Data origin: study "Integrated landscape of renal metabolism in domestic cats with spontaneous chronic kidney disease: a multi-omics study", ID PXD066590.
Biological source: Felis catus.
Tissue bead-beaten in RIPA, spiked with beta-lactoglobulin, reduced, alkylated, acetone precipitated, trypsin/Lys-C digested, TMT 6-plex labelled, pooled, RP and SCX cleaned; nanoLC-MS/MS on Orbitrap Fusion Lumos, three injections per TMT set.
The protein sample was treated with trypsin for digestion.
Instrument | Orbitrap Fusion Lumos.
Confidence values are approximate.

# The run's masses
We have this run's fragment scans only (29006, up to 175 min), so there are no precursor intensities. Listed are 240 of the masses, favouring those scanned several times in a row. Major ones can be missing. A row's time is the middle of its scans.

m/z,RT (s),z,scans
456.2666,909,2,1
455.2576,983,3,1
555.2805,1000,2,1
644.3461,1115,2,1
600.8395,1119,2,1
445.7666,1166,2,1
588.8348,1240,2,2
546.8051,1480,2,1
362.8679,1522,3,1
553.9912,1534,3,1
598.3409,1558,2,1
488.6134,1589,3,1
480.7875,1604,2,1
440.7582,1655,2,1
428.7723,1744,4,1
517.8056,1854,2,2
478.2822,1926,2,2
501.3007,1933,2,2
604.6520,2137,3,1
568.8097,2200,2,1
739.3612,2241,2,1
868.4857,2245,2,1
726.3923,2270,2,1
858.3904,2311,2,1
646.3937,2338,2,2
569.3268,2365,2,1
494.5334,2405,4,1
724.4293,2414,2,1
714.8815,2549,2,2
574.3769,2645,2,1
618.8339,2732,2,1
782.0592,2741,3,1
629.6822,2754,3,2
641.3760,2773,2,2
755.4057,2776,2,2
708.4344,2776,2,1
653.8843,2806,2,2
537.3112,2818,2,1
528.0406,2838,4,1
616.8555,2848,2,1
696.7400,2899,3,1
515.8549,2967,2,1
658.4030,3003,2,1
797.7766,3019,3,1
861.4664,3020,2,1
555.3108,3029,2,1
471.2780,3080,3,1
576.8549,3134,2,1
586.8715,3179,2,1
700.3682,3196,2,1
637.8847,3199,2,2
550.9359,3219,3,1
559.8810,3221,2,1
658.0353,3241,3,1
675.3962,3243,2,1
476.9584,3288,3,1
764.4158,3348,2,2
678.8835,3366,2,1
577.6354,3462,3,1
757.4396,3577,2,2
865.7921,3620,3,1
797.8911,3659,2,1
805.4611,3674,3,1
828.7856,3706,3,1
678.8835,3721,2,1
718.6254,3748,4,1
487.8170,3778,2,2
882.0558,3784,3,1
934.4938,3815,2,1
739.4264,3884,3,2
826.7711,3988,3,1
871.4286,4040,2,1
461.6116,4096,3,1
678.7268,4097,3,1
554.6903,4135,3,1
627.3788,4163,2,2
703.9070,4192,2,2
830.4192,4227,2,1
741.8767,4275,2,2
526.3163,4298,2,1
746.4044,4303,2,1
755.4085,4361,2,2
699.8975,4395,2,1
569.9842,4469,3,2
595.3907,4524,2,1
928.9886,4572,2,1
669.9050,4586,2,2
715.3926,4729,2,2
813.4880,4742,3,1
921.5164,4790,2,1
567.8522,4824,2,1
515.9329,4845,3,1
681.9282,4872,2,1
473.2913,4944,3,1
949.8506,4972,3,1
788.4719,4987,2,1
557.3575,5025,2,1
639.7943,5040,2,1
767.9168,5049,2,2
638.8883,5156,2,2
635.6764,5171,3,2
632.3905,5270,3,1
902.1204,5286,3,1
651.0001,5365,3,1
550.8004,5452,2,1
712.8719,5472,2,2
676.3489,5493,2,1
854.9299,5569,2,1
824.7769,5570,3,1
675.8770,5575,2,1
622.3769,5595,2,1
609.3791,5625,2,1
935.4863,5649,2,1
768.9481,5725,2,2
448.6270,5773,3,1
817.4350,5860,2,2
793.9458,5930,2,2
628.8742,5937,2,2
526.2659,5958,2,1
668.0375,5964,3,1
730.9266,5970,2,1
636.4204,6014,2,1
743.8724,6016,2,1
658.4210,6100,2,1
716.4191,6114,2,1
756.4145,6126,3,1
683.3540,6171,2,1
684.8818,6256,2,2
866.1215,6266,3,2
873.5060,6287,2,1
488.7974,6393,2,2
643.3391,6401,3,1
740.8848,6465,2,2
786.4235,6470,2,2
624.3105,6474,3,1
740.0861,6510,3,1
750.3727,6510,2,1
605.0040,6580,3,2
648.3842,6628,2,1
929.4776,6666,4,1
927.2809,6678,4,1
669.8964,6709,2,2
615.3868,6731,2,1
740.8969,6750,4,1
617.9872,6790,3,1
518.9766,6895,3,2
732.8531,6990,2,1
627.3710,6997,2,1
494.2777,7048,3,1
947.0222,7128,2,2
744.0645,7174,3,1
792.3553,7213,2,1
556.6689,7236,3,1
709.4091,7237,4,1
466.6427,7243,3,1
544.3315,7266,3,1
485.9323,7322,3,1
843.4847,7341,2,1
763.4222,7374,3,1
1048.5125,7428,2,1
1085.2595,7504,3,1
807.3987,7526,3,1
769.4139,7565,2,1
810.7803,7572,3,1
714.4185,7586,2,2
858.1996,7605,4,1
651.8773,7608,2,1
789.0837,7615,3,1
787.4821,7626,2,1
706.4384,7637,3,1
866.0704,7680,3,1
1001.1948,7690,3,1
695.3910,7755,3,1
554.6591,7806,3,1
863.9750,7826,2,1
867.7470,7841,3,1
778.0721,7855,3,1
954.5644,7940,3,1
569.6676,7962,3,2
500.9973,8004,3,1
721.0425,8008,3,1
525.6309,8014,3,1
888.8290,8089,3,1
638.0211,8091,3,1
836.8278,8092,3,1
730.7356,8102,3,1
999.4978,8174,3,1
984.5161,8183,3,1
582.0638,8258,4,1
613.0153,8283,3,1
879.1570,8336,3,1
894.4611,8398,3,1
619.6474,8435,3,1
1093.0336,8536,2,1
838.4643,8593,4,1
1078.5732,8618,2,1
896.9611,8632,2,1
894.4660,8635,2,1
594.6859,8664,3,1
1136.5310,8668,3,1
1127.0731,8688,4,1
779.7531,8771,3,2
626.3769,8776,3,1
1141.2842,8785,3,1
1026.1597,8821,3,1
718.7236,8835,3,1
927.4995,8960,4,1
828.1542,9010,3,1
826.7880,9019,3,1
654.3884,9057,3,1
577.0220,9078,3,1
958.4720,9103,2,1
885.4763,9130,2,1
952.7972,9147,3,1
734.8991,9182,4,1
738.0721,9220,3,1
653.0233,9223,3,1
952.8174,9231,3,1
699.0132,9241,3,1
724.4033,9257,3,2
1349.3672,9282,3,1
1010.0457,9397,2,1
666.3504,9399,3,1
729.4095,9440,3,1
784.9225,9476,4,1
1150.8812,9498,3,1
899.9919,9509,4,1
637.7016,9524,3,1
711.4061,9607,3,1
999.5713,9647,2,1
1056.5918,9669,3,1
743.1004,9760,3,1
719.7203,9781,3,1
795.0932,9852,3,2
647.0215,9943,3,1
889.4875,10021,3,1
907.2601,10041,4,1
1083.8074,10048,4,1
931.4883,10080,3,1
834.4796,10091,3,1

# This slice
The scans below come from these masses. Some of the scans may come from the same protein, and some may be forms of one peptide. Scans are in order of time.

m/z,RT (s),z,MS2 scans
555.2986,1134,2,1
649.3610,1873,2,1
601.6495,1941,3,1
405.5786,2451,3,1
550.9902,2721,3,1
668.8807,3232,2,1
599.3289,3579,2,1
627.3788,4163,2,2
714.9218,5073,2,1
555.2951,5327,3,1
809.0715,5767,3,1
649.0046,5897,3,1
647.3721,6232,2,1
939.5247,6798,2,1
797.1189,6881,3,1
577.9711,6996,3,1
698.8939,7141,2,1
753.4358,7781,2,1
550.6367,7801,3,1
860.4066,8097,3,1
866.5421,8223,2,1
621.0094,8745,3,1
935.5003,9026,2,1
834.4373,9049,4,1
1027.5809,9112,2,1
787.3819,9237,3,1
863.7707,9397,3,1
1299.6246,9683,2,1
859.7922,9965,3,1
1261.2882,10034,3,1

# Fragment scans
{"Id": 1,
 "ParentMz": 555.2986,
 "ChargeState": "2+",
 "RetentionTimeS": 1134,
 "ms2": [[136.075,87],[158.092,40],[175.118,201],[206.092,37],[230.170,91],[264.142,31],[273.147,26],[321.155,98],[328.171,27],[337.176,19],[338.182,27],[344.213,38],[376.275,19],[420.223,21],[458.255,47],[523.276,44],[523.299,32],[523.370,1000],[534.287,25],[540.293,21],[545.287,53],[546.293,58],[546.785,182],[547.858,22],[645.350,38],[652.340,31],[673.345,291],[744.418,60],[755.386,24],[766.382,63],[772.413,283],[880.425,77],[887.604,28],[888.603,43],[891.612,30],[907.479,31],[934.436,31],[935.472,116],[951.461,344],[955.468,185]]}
Best candidate: (tmt)-NNSQVYR [0.99]
Source protein: Acyl-coenzyme A oxidase (ACOX3, A0ABI7Z2U2)
Assignments: y1 at 175.118, y2 at 338.182, y5 at 652.340, y6 at 766.382, b1 at 344.213, b2 at 458.255, b3 at 545.287, b4 at 673.345, b5 at 772.413, b6 at 935.472, y1-NH3 at 158.092, y2-NH3 at 321.155, y3-NH3 at 420.223, b5-NH3 at 755.386, a4 at 645.350, a5 at 744.418, a6 at 907.479, precursor-H2O++ at 546.293, precursor-NH3++ at 546.785, immonium Y at 136.075, intact tag at 230.170

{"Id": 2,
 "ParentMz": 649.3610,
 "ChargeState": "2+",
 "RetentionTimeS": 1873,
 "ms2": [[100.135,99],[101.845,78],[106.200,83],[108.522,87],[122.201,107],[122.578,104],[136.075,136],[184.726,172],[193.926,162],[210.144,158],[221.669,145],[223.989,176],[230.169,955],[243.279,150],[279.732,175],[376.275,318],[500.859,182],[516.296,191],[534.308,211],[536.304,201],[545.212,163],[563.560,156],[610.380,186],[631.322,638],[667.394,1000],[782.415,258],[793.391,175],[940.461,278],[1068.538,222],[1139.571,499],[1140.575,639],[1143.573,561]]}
Best candidate: (tmt)-ANTDYQK(tmt) [0.85]
Source protein: Odontogenic ameloblast-associated protein (ODAM, A0ABI7Y5R4)
Assignments: y1 at 376.275, y3 at 667.394, y4 at 782.415, b3 at 516.296, b4 at 631.322, immonium Y at 136.075, intact tag at 230.169

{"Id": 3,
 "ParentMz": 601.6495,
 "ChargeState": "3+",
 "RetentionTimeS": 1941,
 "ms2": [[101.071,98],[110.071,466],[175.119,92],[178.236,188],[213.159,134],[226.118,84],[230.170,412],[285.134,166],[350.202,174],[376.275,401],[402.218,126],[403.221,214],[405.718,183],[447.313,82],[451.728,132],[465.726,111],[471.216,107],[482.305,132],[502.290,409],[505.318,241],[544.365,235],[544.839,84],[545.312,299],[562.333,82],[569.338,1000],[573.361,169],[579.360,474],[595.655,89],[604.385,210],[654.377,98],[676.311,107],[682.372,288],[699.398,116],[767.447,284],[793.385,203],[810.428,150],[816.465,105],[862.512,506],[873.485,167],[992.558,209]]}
Best candidate: FHEYVHQPSVPPPLR [0.90]
Source protein: Acyl-coenzyme A oxidase (ACOX3, A0ABI7Z2U2)
Assignments: y1 at 175.119, y4 at 482.305, y5 at 579.360, y8 at 862.512, b2 at 285.134, b5 at 676.311, b7++ at 471.216, y5-NH3 at 562.333, immonium Q at 101.071, immonium H at 110.071

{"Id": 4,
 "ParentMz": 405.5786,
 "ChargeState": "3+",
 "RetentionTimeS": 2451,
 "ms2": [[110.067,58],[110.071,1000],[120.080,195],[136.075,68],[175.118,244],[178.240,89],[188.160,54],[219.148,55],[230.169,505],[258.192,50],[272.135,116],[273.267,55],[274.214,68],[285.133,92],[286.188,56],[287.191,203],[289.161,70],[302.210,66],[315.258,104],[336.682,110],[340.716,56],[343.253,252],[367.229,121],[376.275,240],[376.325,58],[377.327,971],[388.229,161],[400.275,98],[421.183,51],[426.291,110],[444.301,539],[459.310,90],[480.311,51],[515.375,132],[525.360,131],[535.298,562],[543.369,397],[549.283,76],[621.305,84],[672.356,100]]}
Best candidate: (tmt)-ITVHFVNR [0.99]
Source protein: Adrenal ferredoxin (FDX1, A0ABI7XKX0)
Assignments: y1 at 175.118, y2 at 289.161, y3 at 388.229, y4 at 535.298, y5 at 672.356, y5++ at 336.682, b1 at 343.253, b2 at 444.301, b3 at 543.369, b4++ at 340.716, y2-NH3 at 272.135, b2-H2O at 426.291, b3-H2O at 525.360, a1 at 315.258, a3 at 515.375, HF internal at 285.133, immonium H at 110.071, immonium F at 120.080, intact tag at 230.169

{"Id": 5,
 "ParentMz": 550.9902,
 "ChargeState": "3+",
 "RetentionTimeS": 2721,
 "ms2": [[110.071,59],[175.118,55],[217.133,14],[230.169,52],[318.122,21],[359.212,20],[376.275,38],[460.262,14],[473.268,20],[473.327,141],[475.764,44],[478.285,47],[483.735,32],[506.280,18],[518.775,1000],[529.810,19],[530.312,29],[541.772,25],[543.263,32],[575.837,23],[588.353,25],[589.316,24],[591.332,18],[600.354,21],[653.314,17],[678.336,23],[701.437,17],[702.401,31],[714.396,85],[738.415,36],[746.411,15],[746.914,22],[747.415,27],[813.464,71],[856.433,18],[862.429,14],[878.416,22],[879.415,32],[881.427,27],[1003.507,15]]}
Best candidate: (tmt)-VEAANVHIDPK(tmt) [0.99]
Source protein: Cadherin domain-containing protein (CDH11, A0ABI7W4H1)
Assignments: y1 at 376.275, y2 at 473.327, y3 at 588.353, y4 at 701.437, b4 at 600.354, b5 at 714.396, b6 at 813.464, b7++ at 475.764, immonium H at 110.071, intact tag at 230.169

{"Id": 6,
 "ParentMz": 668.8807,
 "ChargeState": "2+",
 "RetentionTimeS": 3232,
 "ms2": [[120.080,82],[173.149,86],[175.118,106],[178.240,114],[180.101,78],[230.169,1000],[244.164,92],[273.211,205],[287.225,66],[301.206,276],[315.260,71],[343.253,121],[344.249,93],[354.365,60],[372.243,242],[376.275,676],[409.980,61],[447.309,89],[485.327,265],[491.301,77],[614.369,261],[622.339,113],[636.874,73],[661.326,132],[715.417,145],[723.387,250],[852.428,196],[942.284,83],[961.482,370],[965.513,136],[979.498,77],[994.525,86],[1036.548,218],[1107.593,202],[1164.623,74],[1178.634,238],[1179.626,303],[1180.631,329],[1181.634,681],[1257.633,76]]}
Best candidate: (tmt)-AALETMDK(tmt) [0.99]
Source protein: fatty acid amide hydrolase (FAAH, A0ABI8A8D0)
Assignments: y1 at 376.275, y2 at 491.301, y3 at 622.339, y4 at 723.387, y5 at 852.428, y6 at 965.513, y7 at 1036.548, b1 at 301.206, b2 at 372.243, b3 at 485.327, b4 at 614.369, b5 at 715.417, b7 at 961.482, a1 at 273.211, a2 at 344.249, intact tag at 230.169

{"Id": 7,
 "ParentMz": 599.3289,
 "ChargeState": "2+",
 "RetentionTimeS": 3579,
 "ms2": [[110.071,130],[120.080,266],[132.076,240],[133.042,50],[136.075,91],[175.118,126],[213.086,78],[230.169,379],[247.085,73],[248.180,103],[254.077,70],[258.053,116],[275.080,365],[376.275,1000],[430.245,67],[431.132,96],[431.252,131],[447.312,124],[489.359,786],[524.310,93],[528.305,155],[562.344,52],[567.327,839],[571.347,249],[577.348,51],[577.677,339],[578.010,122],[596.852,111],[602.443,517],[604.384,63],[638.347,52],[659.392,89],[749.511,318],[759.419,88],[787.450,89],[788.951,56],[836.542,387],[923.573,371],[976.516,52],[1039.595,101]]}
Best candidate: NC(cam)SSFLIK(tmt) [0.99]
Source protein: Large ribosomal subunit protein eL28 (RPL28, A0ABI7YMG0)
Assignments: y1 at 376.275, y2 at 489.359, y3 at 602.443, y4 at 749.511, y5 at 836.542, y6 at 923.573, b2 at 275.080, b2-NH3 at 258.053, b4-H2O at 431.132, a2 at 247.085, immonium F at 120.080, immonium C(cam) at 133.042, intact tag at 230.169

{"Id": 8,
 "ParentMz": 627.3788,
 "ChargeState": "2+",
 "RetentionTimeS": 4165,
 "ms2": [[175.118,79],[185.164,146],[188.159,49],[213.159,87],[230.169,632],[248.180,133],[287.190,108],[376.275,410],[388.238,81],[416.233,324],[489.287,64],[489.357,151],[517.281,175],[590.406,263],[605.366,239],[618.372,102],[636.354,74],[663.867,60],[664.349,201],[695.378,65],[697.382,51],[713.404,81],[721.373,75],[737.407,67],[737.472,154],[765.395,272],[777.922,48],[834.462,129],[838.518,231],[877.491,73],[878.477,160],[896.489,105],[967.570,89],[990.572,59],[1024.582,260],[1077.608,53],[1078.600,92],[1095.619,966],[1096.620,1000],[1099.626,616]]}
Best candidate: (tmt)-GETFTLK(tmt) [0.99]
Source protein: Alpha-2-macroglobulin (A2M, A0ABI7YCN6)
Assignments: y1 at 376.275, y2 at 489.357, y3 at 590.406, y4 at 737.472, y5 at 838.518, y6 at 967.570, b1 at 287.190, b2 at 416.233, b3 at 517.281, b4 at 664.349, b5 at 765.395, b6 at 878.477, a2 at 388.238, a3 at 489.287, a4 at 636.354, precursor-H2O++ at 618.372, intact tag at 230.169

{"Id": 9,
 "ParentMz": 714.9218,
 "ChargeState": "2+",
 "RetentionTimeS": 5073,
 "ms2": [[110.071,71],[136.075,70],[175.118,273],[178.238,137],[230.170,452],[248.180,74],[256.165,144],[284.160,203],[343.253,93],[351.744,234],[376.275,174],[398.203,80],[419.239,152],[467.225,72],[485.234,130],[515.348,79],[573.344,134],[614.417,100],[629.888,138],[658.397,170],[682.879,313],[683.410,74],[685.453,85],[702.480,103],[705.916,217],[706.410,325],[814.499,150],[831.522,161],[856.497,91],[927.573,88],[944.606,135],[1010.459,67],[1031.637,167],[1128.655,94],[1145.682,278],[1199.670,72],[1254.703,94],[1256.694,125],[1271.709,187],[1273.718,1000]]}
Best candidate: (ac)-AGLNSLEAVK(tmt)R [0.99]
Source protein: Tropomyosin 4 (TPM4, A0ABI7YWZ5)
Assignments: y1 at 175.118, y4 at 702.480, y5 at 831.522, y6 at 944.606, y7 at 1031.637, y8 at 1145.682, y8++ at 573.344, y9++ at 629.888, y10++ at 658.397, b3 at 284.160, b4 at 398.203, b5 at 485.234, y2-NH3 at 515.348, y3-NH3 at 614.417, y4-NH3 at 685.453, y5-NH3 at 814.499, y6-NH3 at 927.573, y8-NH3 at 1128.655, b5-H2O at 467.225, a3 at 256.165, precursor-H2O++ at 705.916, precursor-NH3++ at 706.410, intact tag at 230.170

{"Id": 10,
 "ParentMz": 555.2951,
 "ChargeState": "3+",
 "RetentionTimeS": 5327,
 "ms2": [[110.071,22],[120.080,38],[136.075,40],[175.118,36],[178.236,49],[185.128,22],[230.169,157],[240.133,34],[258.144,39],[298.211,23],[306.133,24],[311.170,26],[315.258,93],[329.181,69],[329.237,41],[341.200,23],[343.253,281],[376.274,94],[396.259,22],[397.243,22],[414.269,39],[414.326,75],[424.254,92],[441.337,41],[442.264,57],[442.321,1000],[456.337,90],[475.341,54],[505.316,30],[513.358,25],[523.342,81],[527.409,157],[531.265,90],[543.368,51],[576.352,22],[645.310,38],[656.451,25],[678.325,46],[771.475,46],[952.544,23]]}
Best candidate: (tmt)-VLTLDTM(ox)NPC(cam)VR [0.99]
Source protein: alanine transaminase (GPT, A0ABI7VSH9)
Assignments: y1 at 175.118, y4 at 531.265, y5 at 645.310, b1 at 329.237, b2 at 442.321, b3 at 543.368, b4 at 656.451, b5 at 771.475, a2 at 414.326, intact tag at 230.169

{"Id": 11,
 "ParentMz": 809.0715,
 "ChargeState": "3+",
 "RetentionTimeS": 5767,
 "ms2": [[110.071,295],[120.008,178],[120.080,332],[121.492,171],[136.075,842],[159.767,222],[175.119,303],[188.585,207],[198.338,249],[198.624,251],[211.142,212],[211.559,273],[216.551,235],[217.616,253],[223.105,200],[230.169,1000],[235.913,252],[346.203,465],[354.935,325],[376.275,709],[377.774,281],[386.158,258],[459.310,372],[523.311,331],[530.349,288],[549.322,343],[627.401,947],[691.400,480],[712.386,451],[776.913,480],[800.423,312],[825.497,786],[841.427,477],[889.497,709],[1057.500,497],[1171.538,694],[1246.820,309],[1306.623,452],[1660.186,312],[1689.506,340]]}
Best candidate: (tmt)-VGYYETDNYTTPTPAM(ox)K(tmt) [0.99]
Source protein: fatty acid amide hydrolase (FAAH, A0ABI8A8D0)
Assignments: y1 at 376.275, y2 at 523.311, y4 at 691.400, y4++ at 346.203, y6 at 889.497, b3 at 549.322, b4 at 712.386, b5 at 841.427, b7 at 1057.500, b8 at 1171.538, y2-CH4SO at 459.310, y3-CH4SO at 530.349, y4-CH4SO at 627.401, y6-CH4SO at 825.497, immonium Y at 136.075, intact tag at 230.169

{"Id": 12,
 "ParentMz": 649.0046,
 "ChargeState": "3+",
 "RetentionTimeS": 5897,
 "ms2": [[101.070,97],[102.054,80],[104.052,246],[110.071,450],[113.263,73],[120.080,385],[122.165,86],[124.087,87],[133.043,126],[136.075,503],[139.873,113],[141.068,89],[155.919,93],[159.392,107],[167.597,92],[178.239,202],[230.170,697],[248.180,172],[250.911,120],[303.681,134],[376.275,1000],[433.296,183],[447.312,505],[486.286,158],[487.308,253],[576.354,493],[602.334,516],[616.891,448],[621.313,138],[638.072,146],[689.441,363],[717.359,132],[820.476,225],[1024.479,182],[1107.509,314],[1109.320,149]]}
Best candidate: (tmt)-SAVDYSDGTMLEAK(tmt) [0.99]
Source protein: cysteine--tRNA ligase (CARS2, A0ABI7WHH2)
Assignments: y1 at 376.275, y2 at 447.312, y3 at 576.354, y4 at 689.441, y5 at 820.476, b3 at 487.308, b4 at 602.334, b8 at 1024.479, b9-H2O at 1107.509, immonium E at 102.054, immonium M at 104.052, immonium Y at 136.075, intact tag at 230.170

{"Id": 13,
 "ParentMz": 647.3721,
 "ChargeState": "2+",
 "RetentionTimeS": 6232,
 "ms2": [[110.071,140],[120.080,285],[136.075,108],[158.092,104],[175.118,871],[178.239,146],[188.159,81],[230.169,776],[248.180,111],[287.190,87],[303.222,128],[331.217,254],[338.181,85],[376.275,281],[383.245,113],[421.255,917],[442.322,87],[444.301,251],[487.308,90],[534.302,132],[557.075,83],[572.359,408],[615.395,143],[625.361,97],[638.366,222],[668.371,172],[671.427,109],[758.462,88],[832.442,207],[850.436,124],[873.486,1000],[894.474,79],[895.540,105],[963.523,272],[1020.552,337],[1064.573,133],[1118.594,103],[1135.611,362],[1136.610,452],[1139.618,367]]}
Best candidate: (tmt)-TIQVSDFVR [0.99]
Source protein: peptidylprolyl isomerase (FKBP9, A0ABI7WEB9)
Assignments: y1 at 175.118, y3 at 421.255, y7 at 850.436, y8 at 963.523, b1 at 331.217, b2 at 444.301, b3 at 572.359, b4 at 671.427, b5 at 758.462, b6 at 873.486, b7 at 1020.552, y1-NH3 at 158.092, a1 at 303.222, precursor-H2O++ at 638.366, immonium F at 120.080, intact tag at 230.169

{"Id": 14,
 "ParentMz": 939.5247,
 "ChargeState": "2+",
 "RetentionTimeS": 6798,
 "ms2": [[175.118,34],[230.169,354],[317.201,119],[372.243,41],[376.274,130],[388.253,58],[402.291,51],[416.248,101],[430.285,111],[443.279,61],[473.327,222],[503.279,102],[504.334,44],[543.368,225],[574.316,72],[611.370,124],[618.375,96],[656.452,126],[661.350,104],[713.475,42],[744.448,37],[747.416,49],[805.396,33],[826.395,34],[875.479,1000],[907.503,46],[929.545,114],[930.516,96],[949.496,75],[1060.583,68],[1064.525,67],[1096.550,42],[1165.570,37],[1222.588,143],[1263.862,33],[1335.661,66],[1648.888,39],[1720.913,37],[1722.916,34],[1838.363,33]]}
Best candidate: (tmt)-SLLLGTDMAENQK(tmt) [0.99]
Source protein: Pyridine nucleotide-disulfide oxidoreductase domain-containing protein 2 (PYROXD2, A0ABI7YAR8)
Assignments: y1 at 376.274, y2 at 504.334, y3 at 618.375, y4 at 747.416, y6 at 949.496, y7 at 1064.525, y8 at 1165.570, y9 at 1222.588, y10 at 1335.661, b1 at 317.201, b2 at 430.285, b3 at 543.368, b4 at 656.452, b5 at 713.475, b7 at 929.545, b8 at 1060.583, a2 at 402.291, precursor-H2O++ at 930.516, intact tag at 230.169

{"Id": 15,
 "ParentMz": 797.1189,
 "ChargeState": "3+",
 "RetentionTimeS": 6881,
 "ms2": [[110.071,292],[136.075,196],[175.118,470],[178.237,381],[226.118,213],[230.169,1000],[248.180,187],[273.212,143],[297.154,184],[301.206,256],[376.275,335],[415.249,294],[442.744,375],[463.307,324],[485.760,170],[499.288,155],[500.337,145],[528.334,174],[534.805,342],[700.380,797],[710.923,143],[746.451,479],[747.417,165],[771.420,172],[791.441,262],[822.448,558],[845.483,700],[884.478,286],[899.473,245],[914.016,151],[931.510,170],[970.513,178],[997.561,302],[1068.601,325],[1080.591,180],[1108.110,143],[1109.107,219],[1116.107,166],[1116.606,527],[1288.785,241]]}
Best candidate: (tmt)-ANIGDAQAMGQK(tmt)PITFLR [0.99]
Source protein: alanine transaminase (GPT, A0ABI7VSH9)
Assignments: y1 at 175.118, y6 at 746.451, y9 at 1288.785, y13++ at 845.483, y15++ at 931.510, b1 at 301.206, b2 at 415.249, b3 at 528.334, b5 at 700.380, b6 at 771.420, b7 at 899.473, b8 at 970.513, b12++ at 822.448, b17++ at 1108.110, a1 at 273.212, a3 at 500.337, precursor-NH3+++ at 791.441, intact tag at 230.169

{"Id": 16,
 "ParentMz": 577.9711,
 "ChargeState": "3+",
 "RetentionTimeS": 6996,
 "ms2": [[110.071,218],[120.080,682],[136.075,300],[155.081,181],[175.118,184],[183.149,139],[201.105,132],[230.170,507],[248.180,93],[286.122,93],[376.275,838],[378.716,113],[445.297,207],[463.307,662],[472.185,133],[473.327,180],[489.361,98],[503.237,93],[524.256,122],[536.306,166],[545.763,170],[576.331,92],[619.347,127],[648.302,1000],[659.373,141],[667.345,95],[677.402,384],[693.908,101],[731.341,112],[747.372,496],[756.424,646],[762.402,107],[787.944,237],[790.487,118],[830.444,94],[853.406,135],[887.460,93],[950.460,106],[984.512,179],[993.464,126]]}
Best candidate: (tmt)-SDTDVPMPLIEER with an M+1 precursor [0.90]
Source protein: Queuosine 5'-phosphate N-glycosylase/hydrolase (C9orf64, A0ABI7WK26)
Assignments: y1 at 175.118, y5 at 659.373, y6 at 756.424, y6++ at 378.716, y7 at 887.460, y8 at 984.512, b4 at 648.302, b5 at 747.372, intact tag at 230.170

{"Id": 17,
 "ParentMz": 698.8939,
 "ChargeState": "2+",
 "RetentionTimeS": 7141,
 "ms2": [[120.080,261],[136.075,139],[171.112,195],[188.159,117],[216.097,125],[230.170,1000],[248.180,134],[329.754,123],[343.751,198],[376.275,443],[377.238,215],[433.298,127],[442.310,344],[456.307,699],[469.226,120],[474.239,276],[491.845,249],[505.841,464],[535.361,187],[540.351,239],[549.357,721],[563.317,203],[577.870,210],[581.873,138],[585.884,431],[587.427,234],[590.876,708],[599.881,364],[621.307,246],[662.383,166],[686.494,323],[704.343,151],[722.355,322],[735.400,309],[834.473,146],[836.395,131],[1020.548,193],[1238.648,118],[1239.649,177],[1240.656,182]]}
Best candidate: (tmt)-FWVGNMGK(tmt) [0.99]
Source protein: Acyl-coenzyme A oxidase (ACOX3, A0ABI7Z2U2)
Assignments: y1 at 376.275, y2 at 433.298, y5 at 735.400, y6 at 834.473, y7 at 1020.548, b1 at 377.238, b2 at 563.317, b3 at 662.383, immonium F at 120.080, intact tag at 230.170

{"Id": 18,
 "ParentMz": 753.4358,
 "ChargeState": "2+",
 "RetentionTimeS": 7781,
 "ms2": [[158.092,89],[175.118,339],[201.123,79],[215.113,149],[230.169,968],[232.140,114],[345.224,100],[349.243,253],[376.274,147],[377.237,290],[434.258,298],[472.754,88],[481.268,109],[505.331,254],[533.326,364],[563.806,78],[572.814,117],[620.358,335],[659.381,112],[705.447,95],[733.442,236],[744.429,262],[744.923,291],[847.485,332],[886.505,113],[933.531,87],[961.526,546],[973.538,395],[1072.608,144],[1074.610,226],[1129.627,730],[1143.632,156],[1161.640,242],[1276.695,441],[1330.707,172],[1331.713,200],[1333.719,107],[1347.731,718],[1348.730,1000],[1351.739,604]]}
Best candidate: (tmt)-FGVSLNNLSIGR [0.99]
Source protein: Acyl-coenzyme A oxidase (ACOX3, A0ABI7Z2U2)
Assignments: y1 at 175.118, y2 at 232.140, y3 at 345.224, y6 at 659.381, y8 at 886.505, y9 at 973.538, y10 at 1072.608, y11 at 1129.627, b1 at 377.237, b2 at 434.258, b3 at 533.326, b4 at 620.358, b5 at 733.442, b6 at 847.485, b7 at 961.526, b8 at 1074.610, b9 at 1161.640, y1-NH3 at 158.092, y2-NH3 at 215.113, b9-H2O at 1143.632, a1 at 349.243, a3 at 505.331, a5 at 705.447, a7 at 933.531, precursor-H2O++ at 744.429, precursor-NH3++ at 744.923, SL internal at 201.123, intact tag at 230.169

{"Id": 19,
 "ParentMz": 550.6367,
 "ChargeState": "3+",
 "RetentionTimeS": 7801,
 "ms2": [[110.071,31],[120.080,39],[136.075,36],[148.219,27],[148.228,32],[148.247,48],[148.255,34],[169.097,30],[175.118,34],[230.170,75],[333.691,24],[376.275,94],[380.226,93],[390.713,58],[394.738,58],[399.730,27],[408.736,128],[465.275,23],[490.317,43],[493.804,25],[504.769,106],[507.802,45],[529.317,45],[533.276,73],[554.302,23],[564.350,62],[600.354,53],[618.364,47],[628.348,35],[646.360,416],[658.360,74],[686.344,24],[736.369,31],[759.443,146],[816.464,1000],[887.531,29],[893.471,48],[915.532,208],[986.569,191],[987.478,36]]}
Best candidate: (tmt)-LGEEVDDVYLIR [0.90]
Source protein: G-rich RNA sequence binding factor 1 (GRSF1, A0ABI7X7B1)
Assignments: y1 at 175.118, y4 at 564.350, y7 at 893.471, b3 at 529.317, b4 at 658.360, b7 at 987.478, immonium Y at 136.075, intact tag at 230.170

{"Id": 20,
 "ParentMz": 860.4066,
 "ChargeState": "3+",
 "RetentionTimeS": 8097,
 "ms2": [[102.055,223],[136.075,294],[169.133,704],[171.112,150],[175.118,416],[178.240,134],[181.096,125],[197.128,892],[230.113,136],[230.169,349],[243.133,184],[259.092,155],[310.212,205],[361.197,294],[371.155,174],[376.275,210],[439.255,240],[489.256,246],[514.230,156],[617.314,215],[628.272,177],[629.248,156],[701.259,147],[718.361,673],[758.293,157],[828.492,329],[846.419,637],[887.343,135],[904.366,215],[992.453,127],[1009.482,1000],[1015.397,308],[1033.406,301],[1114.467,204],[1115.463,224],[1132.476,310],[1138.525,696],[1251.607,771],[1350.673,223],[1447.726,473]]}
Best candidate: QFGPTDEEEVPVLEYQTQQWR [0.99]
Source protein: Acyl-coenzyme A oxidase (ACOX3, A0ABI7Z2U2)
Assignments: y1 at 175.118, y2 at 361.197, y3 at 489.256, y4 at 617.314, y5 at 718.361, y6 at 846.419, y7 at 1009.482, y8 at 1138.525, y9 at 1251.607, y10 at 1350.673, y11 at 1447.726, b8 at 904.366, b9 at 1033.406, b10 at 1132.476, y7-NH3 at 992.453, b5-NH3 at 514.230, b6-H2O at 628.272, b6-NH3 at 629.248, b7-NH3 at 758.293, b8-NH3 at 887.343, b9-H2O at 1015.397, b10-H2O at 1114.467, VP-CO internal at 169.133, VP internal at 197.128, QT internal at 230.113, LE internal at 243.133, EE internal at 259.092, PVL internal at 310.212, GPTD internal at 371.155, PVLE internal at 439.255, PTDEEE internal at 701.259, immonium E at 102.055, immonium Y at 136.075, b10-H2O M+1 at 1115.463

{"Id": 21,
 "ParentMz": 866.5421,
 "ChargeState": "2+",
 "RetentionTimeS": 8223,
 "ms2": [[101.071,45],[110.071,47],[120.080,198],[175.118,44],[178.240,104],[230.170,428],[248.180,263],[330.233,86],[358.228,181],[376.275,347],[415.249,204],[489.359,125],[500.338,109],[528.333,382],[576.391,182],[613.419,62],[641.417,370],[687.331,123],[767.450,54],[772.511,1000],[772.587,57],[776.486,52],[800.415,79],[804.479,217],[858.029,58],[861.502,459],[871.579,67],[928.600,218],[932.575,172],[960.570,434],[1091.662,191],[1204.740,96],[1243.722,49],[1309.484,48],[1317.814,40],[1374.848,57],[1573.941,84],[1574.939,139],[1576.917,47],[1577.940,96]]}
Best candidate: (tmt)-QGLLYGVPVSLK(tmt) [0.99]
Source protein: fatty acid amide hydrolase (FAAH, A0ABI8A8D0)
Assignments: y1 at 376.275, y2 at 489.359, y3 at 576.391, y5 at 772.511, y6 at 871.579, y7 at 928.600, y8 at 1091.662, y9 at 1204.740, y11 at 1374.848, b1 at 358.228, b2 at 415.249, b3 at 528.333, b4 at 641.417, b5 at 804.479, b6 at 861.502, b7 at 960.570, b10 at 1243.722, a1 at 330.233, a3 at 500.338, a4 at 613.419, a5 at 776.486, a7 at 932.575, precursor-NH3++ at 858.029, immonium Q at 101.071, intact tag at 230.170

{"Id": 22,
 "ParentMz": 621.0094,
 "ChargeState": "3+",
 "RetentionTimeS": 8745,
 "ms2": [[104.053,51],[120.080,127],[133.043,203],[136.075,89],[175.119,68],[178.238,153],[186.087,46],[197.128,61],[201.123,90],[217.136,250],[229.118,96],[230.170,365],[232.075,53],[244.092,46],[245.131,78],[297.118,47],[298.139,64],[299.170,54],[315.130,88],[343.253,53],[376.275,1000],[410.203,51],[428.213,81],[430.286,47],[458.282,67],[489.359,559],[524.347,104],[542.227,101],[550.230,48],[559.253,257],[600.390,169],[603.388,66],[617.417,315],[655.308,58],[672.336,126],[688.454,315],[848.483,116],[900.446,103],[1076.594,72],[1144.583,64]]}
Best candidate: MIENAILDLC(cam)AQLK(tmt) [0.99]
Source protein: Acyl-coenzyme A oxidase (ACOX3, A0ABI7Z2U2)
Assignments: y1 at 376.275, y2 at 489.359, y3 at 617.417, y4 at 688.454, y5 at 848.483, y7 at 1076.594, b2 at 245.131, b5 at 559.253, b6 at 672.336, b8 at 900.446, y3-NH3 at 600.390, b5-NH3 at 542.227, b6-NH3 at 655.308, a2 at 217.136, NA internal at 186.087, LD-CO internal at 201.123, LD internal at 229.118, C(cam)A internal at 232.075, EN internal at 244.092, ENA-H2O internal at 297.118, NAI internal at 299.170, ENA internal at 315.130, IENA internal at 428.213, immonium M at 104.053, immonium C(cam) at 133.043, intact tag at 230.170

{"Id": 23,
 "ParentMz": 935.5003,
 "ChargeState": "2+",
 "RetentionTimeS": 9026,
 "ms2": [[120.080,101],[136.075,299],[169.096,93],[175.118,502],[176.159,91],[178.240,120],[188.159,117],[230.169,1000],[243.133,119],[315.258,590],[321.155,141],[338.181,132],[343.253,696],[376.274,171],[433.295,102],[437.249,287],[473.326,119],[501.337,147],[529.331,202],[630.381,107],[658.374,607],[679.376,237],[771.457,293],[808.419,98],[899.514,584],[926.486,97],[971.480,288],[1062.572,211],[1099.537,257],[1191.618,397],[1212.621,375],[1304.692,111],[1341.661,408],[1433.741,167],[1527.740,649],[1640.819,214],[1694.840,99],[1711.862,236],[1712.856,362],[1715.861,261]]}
Best candidate: (tmt)-LWELQYEIEVYR [0.99]
Source protein: fatty acid amide hydrolase (FAAH, A0ABI8A8D0)
Assignments: y1 at 175.118, y2 at 338.181, y3 at 437.249, y5 at 679.376, y6 at 808.419, y7 at 971.480, y8 at 1099.537, y9 at 1212.621, y10 at 1341.661, y11 at 1527.740, b1 at 343.253, b2 at 529.331, b3 at 658.374, b4 at 771.457, b5 at 899.514, b6 at 1062.572, b7 at 1191.618, b8 at 1304.692, b9 at 1433.741, y2-NH3 at 321.155, a1 at 315.258, a2 at 501.337, a3 at 630.381, precursor-H2O++ at 926.486, EL internal at 243.133, immonium Y at 136.075, intact tag at 230.169

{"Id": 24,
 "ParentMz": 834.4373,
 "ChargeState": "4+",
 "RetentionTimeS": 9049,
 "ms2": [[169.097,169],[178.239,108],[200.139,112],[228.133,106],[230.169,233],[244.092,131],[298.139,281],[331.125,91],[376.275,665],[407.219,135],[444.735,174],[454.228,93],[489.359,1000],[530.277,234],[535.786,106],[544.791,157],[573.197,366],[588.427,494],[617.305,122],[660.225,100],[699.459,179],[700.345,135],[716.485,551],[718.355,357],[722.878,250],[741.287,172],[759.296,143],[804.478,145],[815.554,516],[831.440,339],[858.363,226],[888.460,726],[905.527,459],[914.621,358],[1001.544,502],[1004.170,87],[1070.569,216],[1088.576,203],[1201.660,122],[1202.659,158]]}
Best candidate: (tmt)-GQDSTLGLSLNESMPAEC(cam)DSVVVQVLK(tmt) [0.99]
Source protein: fatty acid amide hydrolase (FAAH, A0ABI8A8D0)
Assignments: y1 at 376.275, y2 at 489.359, y3 at 588.427, y4 at 716.485, y5 at 815.554, y6 at 914.621, b3 at 530.277, b4 at 617.305, b5 at 718.355, b6 at 831.440, b7 at 888.460, b8 at 1001.544, b9 at 1088.576, b10 at 1201.660, y4-NH3 at 699.459, b5-H2O at 700.345, b9-H2O at 1070.569, PA internal at 169.097, LN-CO internal at 200.139, LN internal at 228.133, QD internal at 244.092, PAE internal at 298.139, QDS internal at 331.125, PAEC(cam)D internal at 573.197, PAEC(cam)DS internal at 660.225, intact tag at 230.169, b10 M+1 at 1202.659

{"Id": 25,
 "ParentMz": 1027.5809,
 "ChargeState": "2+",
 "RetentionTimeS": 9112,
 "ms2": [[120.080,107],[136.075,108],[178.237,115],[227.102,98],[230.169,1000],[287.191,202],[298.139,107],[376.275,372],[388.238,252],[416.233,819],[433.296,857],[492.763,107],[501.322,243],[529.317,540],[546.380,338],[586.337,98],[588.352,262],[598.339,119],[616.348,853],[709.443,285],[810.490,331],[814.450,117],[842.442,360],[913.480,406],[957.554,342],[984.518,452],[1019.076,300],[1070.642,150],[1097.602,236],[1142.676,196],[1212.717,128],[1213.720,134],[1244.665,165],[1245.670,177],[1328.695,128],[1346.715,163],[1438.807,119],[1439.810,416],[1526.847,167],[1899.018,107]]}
Best candidate: (tmt)-GELSPEAALFTYIGK(tmt) [0.99]
Source protein: fatty acid amide hydrolase (FAAH, A0ABI8A8D0)
Assignments: y1 at 376.275, y2 at 433.296, y3 at 546.380, y4 at 709.443, y5 at 810.490, y6 at 957.554, y7 at 1070.642, y9 at 1212.717, y11 at 1438.807, b1 at 287.191, b2 at 416.233, b3 at 529.317, b4 at 616.348, b6 at 842.442, b7 at 913.480, b8 at 984.518, b9 at 1097.602, b10 at 1244.665, b4-H2O at 598.339, a2 at 388.238, a3 at 501.322, a4 at 588.352, a6 at 814.450, PE internal at 227.102, PEA internal at 298.139, immonium F at 120.080, immonium Y at 136.075, intact tag at 230.169, y9 M+1 at 1213.720, b10 M+1 at 1245.670

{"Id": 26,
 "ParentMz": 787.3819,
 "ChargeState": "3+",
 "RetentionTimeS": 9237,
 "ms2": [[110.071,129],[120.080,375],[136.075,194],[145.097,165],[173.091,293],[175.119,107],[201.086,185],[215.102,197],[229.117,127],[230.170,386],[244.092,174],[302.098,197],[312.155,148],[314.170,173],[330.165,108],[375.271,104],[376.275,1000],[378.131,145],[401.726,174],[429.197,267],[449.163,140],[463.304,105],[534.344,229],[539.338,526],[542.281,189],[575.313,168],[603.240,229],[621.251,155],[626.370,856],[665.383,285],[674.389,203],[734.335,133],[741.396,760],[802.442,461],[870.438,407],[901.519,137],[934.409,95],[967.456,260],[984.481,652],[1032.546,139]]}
Best candidate: TAFDDAIAELDTLNEDSYK(tmt) [0.99]
Source protein: 14-3-3 domain-containing protein (YWHAG, A0ABI7WEA2)
Assignments: y1 at 376.275, y2 at 539.338, y3 at 626.370, y4 at 741.396, y5 at 870.438, y6 at 984.481, b2 at 173.091, b6 at 621.251, b7 at 734.335, b9 at 934.409, y6-NH3 at 967.456, b6-H2O at 603.240, a2 at 145.097, AE internal at 201.086, LD internal at 229.117, NE internal at 244.092, DDA internal at 302.098, LDT-H2O internal at 312.155, IAE internal at 314.170, LDT internal at 330.165, FDD internal at 378.131, AELD internal at 429.197, AFDD internal at 449.163, immonium F at 120.080, immonium Y at 136.075, intact tag at 230.170

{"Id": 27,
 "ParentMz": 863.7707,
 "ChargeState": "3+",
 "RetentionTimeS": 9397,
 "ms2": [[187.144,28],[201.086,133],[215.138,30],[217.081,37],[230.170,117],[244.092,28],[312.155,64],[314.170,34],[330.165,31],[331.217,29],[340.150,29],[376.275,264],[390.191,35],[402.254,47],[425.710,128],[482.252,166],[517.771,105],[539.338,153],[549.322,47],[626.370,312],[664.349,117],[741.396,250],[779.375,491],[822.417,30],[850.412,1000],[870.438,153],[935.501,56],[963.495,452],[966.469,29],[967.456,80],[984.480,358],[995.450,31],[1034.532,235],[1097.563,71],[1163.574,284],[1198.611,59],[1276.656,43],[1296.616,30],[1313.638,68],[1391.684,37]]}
Compared with scan 26, the neutral mass is about 229.17 Da heavier. Shared peaks include scan 26's y1, y2, y3, y4, y5 and y6. Moved by the same mass: scan 26's b2 to 402.254, b6 to 850.412, b7 to 963.495, b9 to 1163.574.
Best candidate: (tmt)-TAFDDAIAELDTLNEDSYK(tmt) [0.99]
Source protein: 14-3-3 domain-containing protein (YWHAG, A0ABI7WEA2)
Assignments: y1 at 376.275, y2 at 539.338, y3 at 626.370, y4 at 741.396, y5 at 870.438, y6 at 984.480, y7 at 1097.563, y8 at 1198.611, y9 at 1313.638, b1 at 331.217, b2 at 402.254, b3 at 549.322, b4 at 664.349, b5 at 779.375, b6 at 850.412, b7 at 963.495, b8 at 1034.532, b9 at 1163.574, b10 at 1276.656, b11 at 1391.684, y6-H2O at 966.469, y6-NH3 at 967.456, y9-NH3 at 1296.616, a6 at 822.417, a7 at 935.501, TL-CO internal at 187.144, AE internal at 201.086, TL internal at 215.138, DT internal at 217.081, NE internal at 244.092, LDT-H2O internal at 312.155, IAE internal at 314.170, LDT internal at 330.165, intact tag at 230.170

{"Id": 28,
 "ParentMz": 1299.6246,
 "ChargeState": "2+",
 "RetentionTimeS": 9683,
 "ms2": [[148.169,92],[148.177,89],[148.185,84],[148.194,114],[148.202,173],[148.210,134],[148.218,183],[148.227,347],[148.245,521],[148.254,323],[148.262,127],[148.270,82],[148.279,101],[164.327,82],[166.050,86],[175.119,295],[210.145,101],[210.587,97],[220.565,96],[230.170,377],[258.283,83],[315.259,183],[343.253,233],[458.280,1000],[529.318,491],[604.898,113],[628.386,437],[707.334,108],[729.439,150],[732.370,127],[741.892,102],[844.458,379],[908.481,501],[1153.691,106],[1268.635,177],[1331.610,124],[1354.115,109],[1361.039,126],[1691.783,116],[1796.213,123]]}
Best candidate: (tmt)-LDAVTDEENDMLDLAYGLTDR [0.90]
Source protein: Adrenal ferredoxin (FDX1, A0ABI7XKX0)
Assignments: y1 at 175.119, y8 at 908.481, b1 at 343.253, b2 at 458.280, b3 at 529.318, b4 at 628.386, b5 at 729.439, b6 at 844.458, b10 at 1331.610, y6-NH3 at 707.334, a1 at 315.259, intact tag at 230.170

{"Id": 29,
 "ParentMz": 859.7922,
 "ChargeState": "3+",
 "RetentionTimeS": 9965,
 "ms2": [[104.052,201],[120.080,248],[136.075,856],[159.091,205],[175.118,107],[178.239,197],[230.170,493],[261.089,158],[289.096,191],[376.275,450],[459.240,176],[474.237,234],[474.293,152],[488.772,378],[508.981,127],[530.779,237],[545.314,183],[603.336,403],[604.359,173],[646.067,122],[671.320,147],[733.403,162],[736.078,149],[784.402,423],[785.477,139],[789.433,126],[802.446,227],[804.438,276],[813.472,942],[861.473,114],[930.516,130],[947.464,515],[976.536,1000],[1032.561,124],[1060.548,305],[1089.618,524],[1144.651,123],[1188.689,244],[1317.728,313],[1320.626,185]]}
Best candidate: (tmt)-NDPDLYLMELLNLAENNK(tmt) [0.99]
Source protein: Deoxyribonuclease TATDN1 (TATDN1, A0ABI7YKW8)
Assignments: y1 at 376.275, y3 at 604.359, y4 at 733.403, y5 at 804.438, y8 at 1144.651, b2 at 459.240, b4 at 671.320, b5 at 784.402, b6 at 947.464, b7 at 1060.548, b9 at 1320.626, immonium M at 104.052, immonium Y at 136.075, intact tag at 230.170

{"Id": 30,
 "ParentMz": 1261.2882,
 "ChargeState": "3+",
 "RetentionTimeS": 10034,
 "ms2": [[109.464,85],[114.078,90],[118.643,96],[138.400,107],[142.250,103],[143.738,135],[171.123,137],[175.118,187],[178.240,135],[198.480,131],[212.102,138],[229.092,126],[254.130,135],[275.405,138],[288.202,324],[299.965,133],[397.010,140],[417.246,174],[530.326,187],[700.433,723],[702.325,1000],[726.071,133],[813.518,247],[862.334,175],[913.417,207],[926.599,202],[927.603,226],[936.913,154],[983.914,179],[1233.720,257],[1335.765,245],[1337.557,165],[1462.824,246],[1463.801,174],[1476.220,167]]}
Best candidate: (tmt)-NENDPNC(cam)TYEGDNNVLLQQTSGYLLGLLELR [0.90]
Source protein: Acyl-coenzyme A oxidase (ACOX3, A0ABI7Z2U2)
Assignments: y1 at 175.118, y2 at 288.202, y3 at 417.246, y4 at 530.326, y6 at 700.433, y7 at 813.518, y8 at 926.599, y11 at 1233.720, y13 at 1462.824, b4 at 702.325, b6 at 913.417, b9 at 1337.557, PN internal at 212.102, NN internal at 229.092, y8 M+1 at 927.603

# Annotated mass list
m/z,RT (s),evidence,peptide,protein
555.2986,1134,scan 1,(tmt)-NNSQVYR,ACOX3
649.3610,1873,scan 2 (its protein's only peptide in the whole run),(tmt)-ANTDYQK(tmt),ODAM (rests on one peptide)
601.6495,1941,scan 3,FHEYVHQPSVPPPLR,ACOX3
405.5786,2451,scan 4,(tmt)-ITVHFVNR,FDX1
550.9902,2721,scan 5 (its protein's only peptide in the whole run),(tmt)-VEAANVHIDPK(tmt),CDH11 (rests on one peptide)
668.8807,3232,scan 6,(tmt)-AALETMDK(tmt),FAAH
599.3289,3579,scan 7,NC(cam)SSFLIK(tmt),RPL28
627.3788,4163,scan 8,(tmt)-GETFTLK(tmt),A2M
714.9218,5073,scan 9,(ac)-AGLNSLEAVK(tmt)R,TPM4
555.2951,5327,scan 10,(tmt)-VLTLDTM(ox)NPC(cam)VR,GPT
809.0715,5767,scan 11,(tmt)-VGYYETDNYTTPTPAM(ox)K(tmt),FAAH
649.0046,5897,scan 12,(tmt)-SAVDYSDGTMLEAK(tmt),CARS2
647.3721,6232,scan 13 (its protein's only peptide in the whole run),(tmt)-TIQVSDFVR,FKBP9 (rests on one peptide)
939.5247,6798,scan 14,(tmt)-SLLLGTDMAENQK(tmt),PYROXD2
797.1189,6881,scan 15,(tmt)-ANIGDAQAMGQK(tmt)PITFLR,GPT
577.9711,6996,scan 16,(tmt)-SDTDVPMPLIEER with an M+1 precursor,C9orf64
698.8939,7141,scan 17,(tmt)-FWVGNMGK(tmt),ACOX3
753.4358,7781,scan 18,(tmt)-FGVSLNNLSIGR,ACOX3
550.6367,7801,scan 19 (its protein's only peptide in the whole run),(tmt)-LGEEVDDVYLIR,GRSF1 (rests on one peptide)
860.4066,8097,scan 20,QFGPTDEEEVPVLEYQTQQWR,ACOX3
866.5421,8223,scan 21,(tmt)-QGLLYGVPVSLK(tmt),FAAH
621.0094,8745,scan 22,MIENAILDLC(cam)AQLK(tmt),ACOX3
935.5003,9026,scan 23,(tmt)-LWELQYEIEVYR,FAAH
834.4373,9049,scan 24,(tmt)-GQDSTLGLSLNESMPAEC(cam)DSVVVQVLK(tmt),FAAH
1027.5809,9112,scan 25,(tmt)-GELSPEAALFTYIGK(tmt),FAAH
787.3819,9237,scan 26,TAFDDAIAELDTLNEDSYK(tmt),YWHAG
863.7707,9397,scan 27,(tmt)-TAFDDAIAELDTLNEDSYK(tmt),YWHAG
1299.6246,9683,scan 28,(tmt)-LDAVTDEENDMLDLAYGLTDR,FDX1
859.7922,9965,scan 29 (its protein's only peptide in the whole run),(tmt)-NDPDLYLMELLNLAENNK(tmt),TATDN1 (rests on one peptide)
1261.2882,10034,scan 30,(tmt)-NENDPNC(cam)TYEGDNNVLLQQTSGYLLGLLELR,ACOX3

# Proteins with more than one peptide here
- Scans 1, 3, 17, 18, 20, 22 and 30: 7 peptides of Acyl-coenzyme A oxidase (ACOX3, A0ABI7Z2U2). These scans cover residues 195-202, 297-308, 335-355, 442-472, 548-554, 571-585 and 621-634 of its 700 residues.
- Scans 4 and 28: 2 peptides of Adrenal ferredoxin (FDX1, A0ABI7XKX0). These scans cover residues 88-95 and 148-168 of its 205 residues.
- Scans 6, 11, 21, 23, 24 and 25: 6 peptides of fatty acid amide hydrolase (FAAH, A0ABI8A8D0). These scans cover residues 135-142, 174-188, 216-227, 234-260, 412-428 and 529-540 of its 664 residues.
- Scans 10 and 15: 2 peptides of alanine transaminase (GPT, A0ABI7VSH9). These scans cover residues 20-31 and 66-83 of its 557 residues.